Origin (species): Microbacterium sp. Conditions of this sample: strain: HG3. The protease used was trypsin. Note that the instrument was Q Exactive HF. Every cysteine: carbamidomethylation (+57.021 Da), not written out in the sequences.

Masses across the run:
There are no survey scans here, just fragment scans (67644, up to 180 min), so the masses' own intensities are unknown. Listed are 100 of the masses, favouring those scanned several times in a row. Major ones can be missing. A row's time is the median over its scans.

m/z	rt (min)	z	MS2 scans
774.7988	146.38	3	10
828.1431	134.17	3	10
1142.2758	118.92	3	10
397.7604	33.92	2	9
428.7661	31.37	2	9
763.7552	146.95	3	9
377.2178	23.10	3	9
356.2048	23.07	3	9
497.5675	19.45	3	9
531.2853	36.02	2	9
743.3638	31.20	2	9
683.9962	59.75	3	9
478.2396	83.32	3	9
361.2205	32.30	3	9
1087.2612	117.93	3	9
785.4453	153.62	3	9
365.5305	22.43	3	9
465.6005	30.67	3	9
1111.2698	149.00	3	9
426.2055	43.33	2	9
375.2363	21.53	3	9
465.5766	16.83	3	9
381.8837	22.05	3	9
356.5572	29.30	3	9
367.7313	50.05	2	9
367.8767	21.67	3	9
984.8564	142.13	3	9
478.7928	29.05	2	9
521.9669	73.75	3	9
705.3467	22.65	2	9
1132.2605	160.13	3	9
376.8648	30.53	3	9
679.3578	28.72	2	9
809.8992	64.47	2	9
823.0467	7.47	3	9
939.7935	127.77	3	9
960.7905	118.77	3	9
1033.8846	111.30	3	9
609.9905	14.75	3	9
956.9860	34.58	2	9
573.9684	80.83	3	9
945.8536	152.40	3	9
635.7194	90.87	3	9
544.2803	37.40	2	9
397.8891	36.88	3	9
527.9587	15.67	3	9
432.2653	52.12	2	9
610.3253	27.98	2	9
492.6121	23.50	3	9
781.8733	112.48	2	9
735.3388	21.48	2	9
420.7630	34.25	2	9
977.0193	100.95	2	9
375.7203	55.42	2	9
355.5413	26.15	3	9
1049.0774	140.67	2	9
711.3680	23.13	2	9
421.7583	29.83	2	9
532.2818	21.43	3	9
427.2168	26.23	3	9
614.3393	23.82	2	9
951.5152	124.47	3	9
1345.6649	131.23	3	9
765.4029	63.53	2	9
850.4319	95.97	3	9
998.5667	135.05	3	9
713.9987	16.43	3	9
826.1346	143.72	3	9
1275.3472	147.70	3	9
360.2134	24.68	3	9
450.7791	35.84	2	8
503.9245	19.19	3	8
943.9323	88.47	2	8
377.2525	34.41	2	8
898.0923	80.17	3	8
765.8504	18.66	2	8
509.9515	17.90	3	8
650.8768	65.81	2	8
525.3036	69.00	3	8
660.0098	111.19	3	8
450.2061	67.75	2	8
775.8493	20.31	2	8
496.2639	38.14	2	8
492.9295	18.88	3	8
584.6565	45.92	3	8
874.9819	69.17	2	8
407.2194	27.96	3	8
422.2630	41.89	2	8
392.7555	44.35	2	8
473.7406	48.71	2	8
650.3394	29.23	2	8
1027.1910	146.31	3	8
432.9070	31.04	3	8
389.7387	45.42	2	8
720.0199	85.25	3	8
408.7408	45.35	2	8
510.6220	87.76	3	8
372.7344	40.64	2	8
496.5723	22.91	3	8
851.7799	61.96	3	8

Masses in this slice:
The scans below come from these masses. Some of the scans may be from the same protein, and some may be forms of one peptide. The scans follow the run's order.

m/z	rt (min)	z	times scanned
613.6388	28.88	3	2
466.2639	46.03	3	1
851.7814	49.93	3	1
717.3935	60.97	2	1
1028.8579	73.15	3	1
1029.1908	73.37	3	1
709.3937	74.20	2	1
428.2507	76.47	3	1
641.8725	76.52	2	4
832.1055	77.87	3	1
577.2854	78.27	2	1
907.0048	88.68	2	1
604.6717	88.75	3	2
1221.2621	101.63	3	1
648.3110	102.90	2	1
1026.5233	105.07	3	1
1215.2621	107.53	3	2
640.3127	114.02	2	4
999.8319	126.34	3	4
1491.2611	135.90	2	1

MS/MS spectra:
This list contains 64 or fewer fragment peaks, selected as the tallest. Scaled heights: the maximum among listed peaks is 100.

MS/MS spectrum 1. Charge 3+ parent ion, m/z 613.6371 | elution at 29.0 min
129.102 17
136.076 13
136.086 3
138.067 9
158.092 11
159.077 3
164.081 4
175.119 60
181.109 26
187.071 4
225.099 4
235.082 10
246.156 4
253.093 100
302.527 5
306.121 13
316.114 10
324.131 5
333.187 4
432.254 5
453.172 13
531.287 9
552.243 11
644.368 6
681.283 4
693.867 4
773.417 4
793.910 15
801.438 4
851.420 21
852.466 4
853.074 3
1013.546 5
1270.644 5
Marked peaks:
y1+	175.119
y4+	531.287
y5+	644.368
y6+	773.417
y11++	693.867
y13++	793.910
y14++	851.420
b2+	253.093
b3+	324.131
b4+	453.172
b5+	552.243
b6+	681.283
y1-NH3+	158.092
y8-NH3+	1013.546
y10-NH3+	1270.644
b2-H2O+	235.082
b3-H2O+	306.121
a2+	225.099
int(DA-CO)	159.077
int(DA)	187.071
int(DAE)	316.114
Peptide matches:
- HDAEVEQTRELLNER - very strong, 99%

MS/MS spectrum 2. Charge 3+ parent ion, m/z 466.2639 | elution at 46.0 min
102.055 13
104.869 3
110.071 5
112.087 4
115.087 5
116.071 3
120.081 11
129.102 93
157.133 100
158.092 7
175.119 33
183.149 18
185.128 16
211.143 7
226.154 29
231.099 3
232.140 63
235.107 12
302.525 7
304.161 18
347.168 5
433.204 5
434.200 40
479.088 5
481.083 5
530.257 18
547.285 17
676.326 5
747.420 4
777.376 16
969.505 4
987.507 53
Marked peaks:
y1+	175.119
y2+	232.140
y3+	347.168
y4+	434.200
y5+	547.285
y6+	676.326
y7+	777.376
y9+	987.507
b2+	185.128
y1-NH3+	158.092
y5-NH3+	530.257
y9-H2O+	969.505
a2+	157.133
int(LP-CO)	183.149
int(LP)	211.143
int(PK)	226.154
int(TE)	231.099
imm. E	102.055
imm. R-NH3	112.087
Peptide matches:
- ALPKPLTELSDGR - very strong, 99%

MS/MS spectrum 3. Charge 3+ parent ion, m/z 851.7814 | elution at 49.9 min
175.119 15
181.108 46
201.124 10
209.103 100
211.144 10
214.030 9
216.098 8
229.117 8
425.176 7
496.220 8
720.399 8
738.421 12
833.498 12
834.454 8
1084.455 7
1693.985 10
Marked peaks:
y1+	175.119
y7+	834.454
b2+	209.103
b4+	425.176
b5+	496.220
a2+	181.108
int(ID-CO)	201.124
int(PL)	211.144
int(ID)	229.117
Peptide matches:
- HATDADGKPLIDLQDKTM(+15.99)GLIQR isolated at M+1 - weak, 60%

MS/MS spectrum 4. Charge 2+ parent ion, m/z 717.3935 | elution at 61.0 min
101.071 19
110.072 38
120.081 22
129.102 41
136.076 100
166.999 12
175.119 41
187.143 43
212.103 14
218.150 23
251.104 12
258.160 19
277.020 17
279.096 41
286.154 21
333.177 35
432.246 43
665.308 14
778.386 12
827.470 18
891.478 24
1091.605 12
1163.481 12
Marked peaks:
y1+	175.119
y7+	665.308
y8+	778.386
y9+	891.478
y11+	1091.605
a2+	187.143
imm. Q	101.071
Peptide matches:
- TLQTVILAAGM(+15.99)GSR - strong, 90%

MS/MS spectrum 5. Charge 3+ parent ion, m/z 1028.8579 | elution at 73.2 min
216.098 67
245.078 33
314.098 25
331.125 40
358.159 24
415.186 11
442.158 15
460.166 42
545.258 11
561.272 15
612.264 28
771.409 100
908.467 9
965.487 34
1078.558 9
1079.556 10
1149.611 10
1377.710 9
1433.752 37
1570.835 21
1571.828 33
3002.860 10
Marked peaks:
y6+	561.272
y8+	771.409
y9+	908.467
y10+	965.487
y12+	1149.611
y16+	1433.752
b2+	216.098
b3+	331.125
b4+	460.166
b3-NH3+	314.098
b4-H2O+	442.158
b6-H2O+	612.264
int(DE)	245.078
int(DEL)	358.159
Peptide matches:
- SQDELGIDESIVNIHGGGIAIGHPIGASGNR isolated at M+1 - moderate, 80%
- SQDELGIDESIVN(+0.98)IHGGGIAIGHPIGASGNR - very weak, 10%

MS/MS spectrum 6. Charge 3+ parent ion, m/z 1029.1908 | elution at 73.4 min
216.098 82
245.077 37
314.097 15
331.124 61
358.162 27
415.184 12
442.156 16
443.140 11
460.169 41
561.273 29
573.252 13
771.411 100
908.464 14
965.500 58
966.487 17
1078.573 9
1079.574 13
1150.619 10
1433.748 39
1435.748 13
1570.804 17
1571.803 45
Marked peaks:
y6+	561.273
y8+	771.411
y9+	908.464
y10+	965.500
y11+	1078.573
y16+	1433.748
y17+	1570.804
b2+	216.098
b3+	331.124
b4+	460.169
b5+	573.252
b3-NH3+	314.097
b4-H2O+	442.156
b4-NH3+	443.140
int(DE)	245.077
int(DEL)	358.162
int(DELG)	415.184
y11+ 13C	1079.574
y17+ 13C	1571.803
Peptide matches:
- SQDELGIDESIVNIHGGGIAIGHPIGASGNR isolated at M+2 - moderate, 80%

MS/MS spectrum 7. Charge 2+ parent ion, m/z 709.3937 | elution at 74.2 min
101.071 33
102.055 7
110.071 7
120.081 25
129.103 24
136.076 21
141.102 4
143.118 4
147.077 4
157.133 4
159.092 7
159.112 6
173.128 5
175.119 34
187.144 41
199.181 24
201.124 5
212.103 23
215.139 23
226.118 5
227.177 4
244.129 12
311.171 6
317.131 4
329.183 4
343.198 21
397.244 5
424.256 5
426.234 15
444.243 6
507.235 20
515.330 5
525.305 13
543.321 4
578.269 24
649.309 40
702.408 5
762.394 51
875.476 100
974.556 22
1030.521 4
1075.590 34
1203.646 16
Against scan 4, this peptide measures about 16.00 Da lighter. Recurring here: scan 4's y1+. Shifted by that mass: that scan's y7+ to 649.309, y8+ to 762.394, y9+ to 875.476, y11+ to 1075.590.
Marked peaks:
y1+	175.119
y5+	507.235
y6+	578.269
y7+	649.309
y8+	762.394
y9+	875.476
y10+	974.556
y11+	1075.590
y12+	1203.646
b2+	215.139
b3+	343.198
b4+	444.243
b5+	543.321
b4-H2O+	426.234
b5-H2O+	525.305
a2+	187.144
int(TV-CO)	173.128
int(IL-CO)	199.181
int(TV)	201.124
int(IL)	227.177
int(QTV-H2O)	311.171
int(QTV)	329.183
imm. Q	101.071
Peptide matches:
- TLQTVILAAGMGSR - very strong, 99%

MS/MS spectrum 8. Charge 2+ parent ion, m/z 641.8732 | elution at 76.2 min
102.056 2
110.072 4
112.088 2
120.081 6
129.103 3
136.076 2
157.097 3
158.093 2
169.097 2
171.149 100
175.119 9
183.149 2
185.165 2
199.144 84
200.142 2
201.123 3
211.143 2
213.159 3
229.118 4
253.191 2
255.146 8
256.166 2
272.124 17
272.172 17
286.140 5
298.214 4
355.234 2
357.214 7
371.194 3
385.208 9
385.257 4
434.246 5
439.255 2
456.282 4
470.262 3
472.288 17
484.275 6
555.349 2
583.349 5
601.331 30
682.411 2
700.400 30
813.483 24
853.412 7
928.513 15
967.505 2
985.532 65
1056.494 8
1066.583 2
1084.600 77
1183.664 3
Marked peaks:
y1+	175.119
y2+	272.172
y3+	385.257
y4+	472.288
y5+	601.331
y6+	700.400
y7+	813.483
y8+	928.513
y9+	985.532
y10+	1084.600
y11+	1183.664
b2+	199.144
b3+	298.214
b4+	355.234
b5+	470.262
b6+	583.349
b7+	682.411
y1-NH3+	158.093
y2-NH3+	255.146
y10-H2O+	1066.583
a2+	171.149
a6+	555.349
int(VG-CO)	129.103
int(VG)	157.097
int(LP-CO)	183.149
int(LV-CO)	185.165
int(SL)	201.123
int(LP)	211.143
int(LV)	213.159
int(DL)	229.118
int(VVG)	256.166
int(VGD)	272.124
int(GDL)	286.140
int(VVGD)	371.194
int(VGDL)	385.208
imm. E	102.056
imm. R-NH3	112.088
Peptide matches:
- VVVGDLVESLPR - very strong, 99%

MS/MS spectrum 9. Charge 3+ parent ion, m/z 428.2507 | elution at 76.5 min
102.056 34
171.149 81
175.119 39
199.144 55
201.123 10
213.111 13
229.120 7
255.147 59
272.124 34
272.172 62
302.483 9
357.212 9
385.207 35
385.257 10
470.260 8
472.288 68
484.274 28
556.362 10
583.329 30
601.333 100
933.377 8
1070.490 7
The same neutral mass as scan 8, in a different charge state and at about the same time. Recurring here: scan 8's b2+, b5+, y1+, y2+, y3+, y4+ and y5+.
Marked peaks:
y1+	175.119
y2+	272.172
y3+	385.257
y4+	472.288
y5+	601.333
b2+	199.144
b5+	470.260
y2-NH3+	255.147
a2+	171.149
int(SL)	201.123
int(DL)	229.120
int(VGD)	272.124
int(VGDL)	385.207
imm. E	102.056
Peptide matches:
- VVVGDLVESLPR - very strong, 99%

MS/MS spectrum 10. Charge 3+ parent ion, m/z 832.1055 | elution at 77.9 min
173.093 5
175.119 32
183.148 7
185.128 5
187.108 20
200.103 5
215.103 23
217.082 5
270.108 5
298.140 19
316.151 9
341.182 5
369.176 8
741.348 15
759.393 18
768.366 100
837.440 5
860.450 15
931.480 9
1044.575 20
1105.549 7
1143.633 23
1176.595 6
Marked peaks:
y1+	175.119
y7+	759.393
y8+	860.450
y9+	931.480
y10+	1044.575
y11+	1143.633
b2+	215.103
b3+	316.151
b3-H2O+	298.140
b4-H2O+	369.176
a2+	187.108
int(TA)	173.093
int(LA)	185.128
int(AQ)	200.103
int(DT)	217.082
Peptide matches:
- VDTAQGPLFADHVVLATGTPITDR - strong, 90%

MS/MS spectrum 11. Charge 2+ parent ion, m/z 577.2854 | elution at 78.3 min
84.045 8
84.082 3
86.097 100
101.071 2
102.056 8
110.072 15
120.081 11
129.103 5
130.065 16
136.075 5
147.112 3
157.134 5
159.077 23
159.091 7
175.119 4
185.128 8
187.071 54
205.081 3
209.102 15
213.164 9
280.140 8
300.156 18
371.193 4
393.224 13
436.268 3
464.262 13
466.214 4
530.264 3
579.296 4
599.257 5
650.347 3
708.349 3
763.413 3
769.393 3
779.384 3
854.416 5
Marked peaks:
y2+	205.081
y5+	599.257
y8+	854.416
b2+	187.071
b3+	300.156
b4+	371.193
b8+	763.413
a2+	159.077
int(AL-CO)	157.134
int(AL)	185.128
int(AH)	209.102
int(AHA)	280.140
int(AIAH)	393.224
imm. E-H2O	84.045
imm. L/I	86.097
imm. E	102.056
imm. H	110.072
imm. W	159.091
Peptide matches:
- DALAIAHAWEG - very strong, 99%

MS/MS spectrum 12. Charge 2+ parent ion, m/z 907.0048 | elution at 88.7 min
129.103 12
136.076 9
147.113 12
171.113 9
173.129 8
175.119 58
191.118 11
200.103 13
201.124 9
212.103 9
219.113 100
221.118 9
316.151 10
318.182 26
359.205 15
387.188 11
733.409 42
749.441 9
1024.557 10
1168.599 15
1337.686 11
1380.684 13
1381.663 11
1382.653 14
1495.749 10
Marked peaks:
y1+	175.119
y3+	359.205
b2+	201.124
b3+	316.151
b4+	387.188
y10-NH3+	1024.557
a2+	173.129
Peptide matches:
- SLDALTAVIAEAAARPSR isolated at M+1 - strong, 90%

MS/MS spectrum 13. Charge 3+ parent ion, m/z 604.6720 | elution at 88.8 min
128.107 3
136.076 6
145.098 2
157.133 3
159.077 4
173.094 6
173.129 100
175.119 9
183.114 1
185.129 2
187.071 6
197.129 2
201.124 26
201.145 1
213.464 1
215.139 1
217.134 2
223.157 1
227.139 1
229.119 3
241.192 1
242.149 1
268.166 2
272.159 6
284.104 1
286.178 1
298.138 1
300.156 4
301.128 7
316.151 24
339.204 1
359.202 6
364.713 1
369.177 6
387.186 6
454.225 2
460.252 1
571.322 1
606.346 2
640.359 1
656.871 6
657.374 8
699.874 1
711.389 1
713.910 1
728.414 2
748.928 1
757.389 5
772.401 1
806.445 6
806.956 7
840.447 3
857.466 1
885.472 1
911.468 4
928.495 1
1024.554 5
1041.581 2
Marked peaks:
y1+	175.119
y3+	359.202
y6+	657.374
y7+	728.414
y7++	364.713
y8+	857.466
y9+	928.495
y10+	1041.581
y12++	606.346
y13++	656.871
y15++	748.928
y16++	806.445
b2+	201.124
b3+	316.151
b4+	387.186
y6-NH3+	640.359
y7-NH3+	711.389
y9-NH3+	911.468
y10-NH3+	1024.554
b2-H2O+	183.114
b3-H2O+	298.138
b4-H2O+	369.177
a2+	173.129
int(TA-CO)	145.098
int(AL-CO)	157.133
int(DA-CO)	159.077
int(TA)	173.094
int(AL)	185.129
int(DA)	187.071
int(LT-H2O)	197.129
int(LT)	215.139
int(LD)	229.119
int(ALT-H2O)	268.166
int(TAV)	272.159
int(ALT)	286.178
int(LDA)	300.156
Peptide matches:
- SLDALTAVIAEAAARPSR - very strong, 99%

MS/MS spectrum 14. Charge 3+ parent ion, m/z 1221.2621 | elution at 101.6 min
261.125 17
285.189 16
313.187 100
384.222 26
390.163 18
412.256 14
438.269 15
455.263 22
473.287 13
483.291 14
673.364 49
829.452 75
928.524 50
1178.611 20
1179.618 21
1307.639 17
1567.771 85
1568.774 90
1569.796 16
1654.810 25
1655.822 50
Marked peaks:
y4+	473.287
y6+	673.364
y8+	829.452
y9+	928.524
y11+	1178.611
y12+	1307.639
y14+	1567.771
y15+	1654.810
b4+	313.187
b5+	412.256
b6+	483.291
a4+	285.189
int(M(+15.99)I)	261.125
int(PYE)	390.163
y11+ 13C	1179.618
y14+ 13C	1568.774
y15+ 13C	1655.822
Peptide matches:
- VAAAVAAQAAQFTHTCFM(+15.99)ISPYESYVGVAEALNR isolated at M+2 - strong, 85%

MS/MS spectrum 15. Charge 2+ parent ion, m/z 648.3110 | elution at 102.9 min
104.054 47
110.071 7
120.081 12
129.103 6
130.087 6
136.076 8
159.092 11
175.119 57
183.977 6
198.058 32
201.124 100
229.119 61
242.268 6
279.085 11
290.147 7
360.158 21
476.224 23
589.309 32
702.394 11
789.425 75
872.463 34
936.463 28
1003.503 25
Marked peaks:
y1+	175.119
y2+	290.147
y3+	476.224
y4+	589.309
y5+	702.394
y6+	789.425
y7+	936.463
b2+	229.119
b3+	360.158
y7-CH4SO+	872.463
y8-CH4SO+	1003.503
a2+	201.124
int(MM(+15.99))	279.085
imm. M	104.054
imm. W	159.092
Peptide matches:
- DLMM(+15.99)SILWDR - very strong, 99%

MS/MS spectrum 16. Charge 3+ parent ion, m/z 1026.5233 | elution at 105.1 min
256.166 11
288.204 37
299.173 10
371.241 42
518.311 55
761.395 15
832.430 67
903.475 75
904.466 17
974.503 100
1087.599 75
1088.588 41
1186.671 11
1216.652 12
Marked peaks:
y3+	371.241
y4+	518.311
y6+	761.395
y7+	832.430
y8+	903.475
y9+	974.503
y10+	1087.599
y11+	1186.671
b3+	256.166
b9+	1088.588
b11+	1216.652
Peptide matches:
- ALAWYVLDRGADTDDSAAVIAAAQDFPVR - strong, 90%

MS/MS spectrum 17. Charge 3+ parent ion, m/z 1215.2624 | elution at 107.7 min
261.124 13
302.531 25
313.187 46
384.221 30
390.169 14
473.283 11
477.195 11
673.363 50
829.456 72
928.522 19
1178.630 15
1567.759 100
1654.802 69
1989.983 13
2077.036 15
Marked peaks:
y4+	473.283
y6+	673.363
y8+	829.456
y9+	928.522
y11+	1178.630
y14+	1567.759
y15+	1654.802
b4+	313.187
b19+	1989.983
b20+	2077.036
int(PY)	261.124
int(PYE)	390.169
int(SPYE)	477.195
Peptide matches:
- VAAAVAAQAAQFTHTCFMISPYESYVGVAEALNR - weak, 60%

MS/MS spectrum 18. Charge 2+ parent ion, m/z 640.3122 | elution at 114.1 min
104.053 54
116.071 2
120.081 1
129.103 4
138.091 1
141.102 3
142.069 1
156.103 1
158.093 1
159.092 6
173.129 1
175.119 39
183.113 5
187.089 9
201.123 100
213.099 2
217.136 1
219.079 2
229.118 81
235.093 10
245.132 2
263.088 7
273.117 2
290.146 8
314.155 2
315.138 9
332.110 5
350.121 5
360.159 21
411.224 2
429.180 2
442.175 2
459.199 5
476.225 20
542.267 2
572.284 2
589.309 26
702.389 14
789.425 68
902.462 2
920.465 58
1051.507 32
Compared with scan 15, the neutral mass is about 16.00 Da lighter. The peaks in common include scan 15's b2+, b3+, y1+, y2+, y3+, y4+, y5+ and y6+. Shifted by that mass: scan 15's y7+ to 920.465.
Marked peaks:
y1+	175.119
y2+	290.146
y3+	476.225
y4+	589.309
y5+	702.389
y6+	789.425
y7+	920.465
y8+	1051.507
b2+	229.118
b3+	360.159
y1-NH3+	158.093
y2-NH3+	273.117
y3-NH3+	459.199
y4-NH3+	572.284
y7-H2O+	902.462
a2+	201.123
int(LM-CO)	217.136
int(MS)	219.079
int(MM-CO)	235.093
int(LM)	245.132
int(MM)	263.088
int(MMS-H2O)	332.110
int(MMS)	350.121
imm. M	104.053
imm. W	159.092
Peptide matches:
- DLMMSILWDR - very strong, 99%

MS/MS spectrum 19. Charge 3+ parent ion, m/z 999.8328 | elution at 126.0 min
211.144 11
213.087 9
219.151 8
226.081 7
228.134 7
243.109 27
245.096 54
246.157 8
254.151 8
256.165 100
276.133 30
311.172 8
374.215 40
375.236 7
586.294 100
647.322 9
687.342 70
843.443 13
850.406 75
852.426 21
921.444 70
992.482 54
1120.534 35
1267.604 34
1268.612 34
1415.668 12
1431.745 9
Marked peaks:
y2+	246.157
y3+	374.215
y5+	586.294
y6+	687.342
y7+	850.406
y8+	921.444
y9+	992.482
y10+	1120.534
y11+	1267.604
b3+	256.165
b6+	647.322
b8+	843.443
int(PD)	213.087
int(NL)	228.134
int(NQ)	243.109
int(PM(+15.99))	245.096
int(QF)	276.133
int(PVN)	311.172
y11+ 13C	1268.612
Peptide matches:
- GVVFPM(+15.99)PVNLGTINQFFQAAYTPDQAR - strong, 90%

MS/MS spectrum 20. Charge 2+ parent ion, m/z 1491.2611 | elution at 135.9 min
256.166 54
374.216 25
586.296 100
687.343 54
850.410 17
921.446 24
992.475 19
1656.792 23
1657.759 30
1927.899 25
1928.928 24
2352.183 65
Compared with scan 19, the neutral mass is about 15.97 Da lighter. The peaks in common include that scan's b3+, y3+, y5+, y6+, y7+, y8+ and y9+.
Marked peaks:
y3+	374.216
y5+	586.296
y6+	687.343
y7+	850.410
y8+	921.446
y9+	992.475
y14+	1656.792
b3+	256.166
Peptide matches:
- GVVFPMPVNLGTINQFFQAAYTPDQAR - strong, 90%

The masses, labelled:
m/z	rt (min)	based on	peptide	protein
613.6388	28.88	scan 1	HDAEVEQTRELLNER	-
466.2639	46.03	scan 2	ALPKPLTELSDGR	NTP transferase domain-containing protein (A0AAJ5VD93)
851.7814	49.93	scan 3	HATDADGKPLIDLQDKTM(+15.99)GLIQR isolated at M+1 (uncertain)	-
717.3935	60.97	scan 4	TLQTVILAAGM(+15.99)GSR	NTP transferase domain-containing protein (A0AAJ5VD93)
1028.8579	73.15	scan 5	SQDELGIDESIVNIHGGGIAIGHPIGASGNR isolated at M+1 (uncertain)	-
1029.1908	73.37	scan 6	SQDELGIDESIVNIHGGGIAIGHPIGASGNR isolated at M+2 (uncertain)	-
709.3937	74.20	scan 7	TLQTVILAAGMGSR	NTP transferase domain-containing protein (A0AAJ5VD93)
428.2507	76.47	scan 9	VVVGDLVESLPR	-
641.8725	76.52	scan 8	VVVGDLVESLPR	-
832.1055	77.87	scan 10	VDTAQGPLFADHVVLATGTPITDR	-
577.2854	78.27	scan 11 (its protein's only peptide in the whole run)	DALAIAHAWEG	folP (rests on one peptide)
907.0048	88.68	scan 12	SLDALTAVIAEAAARPSR isolated at M+1	-
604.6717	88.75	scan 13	SLDALTAVIAEAAARPSR	-
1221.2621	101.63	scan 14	VAAAVAAQAAQFTHTCFM(+15.99)ISPYESYVGVAEALNR isolated at M+2	-
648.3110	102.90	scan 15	DLMM(+15.99)SILWDR	-
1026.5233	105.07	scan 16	ALAWYVLDRGADTDDSAAVIAAAQDFPVR	-
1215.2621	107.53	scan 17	VAAAVAAQAAQFTHTCFMISPYESYVGVAEALNR (uncertain)	-
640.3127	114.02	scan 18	DLMMSILWDR	-
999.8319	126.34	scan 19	GVVFPM(+15.99)PVNLGTINQFFQAAYTPDQAR	-
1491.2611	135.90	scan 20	GVVFPMPVNLGTINQFFQAAYTPDQAR	-

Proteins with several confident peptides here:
- Scans 2, 4 and 7: 2 peptides of NTP transferase domain-containing protein (PWF71_05680, A0AAJ5VD93, Microbacterium maritypicum). These scans cover residues 2-15 and 19-31 of its 230 residues.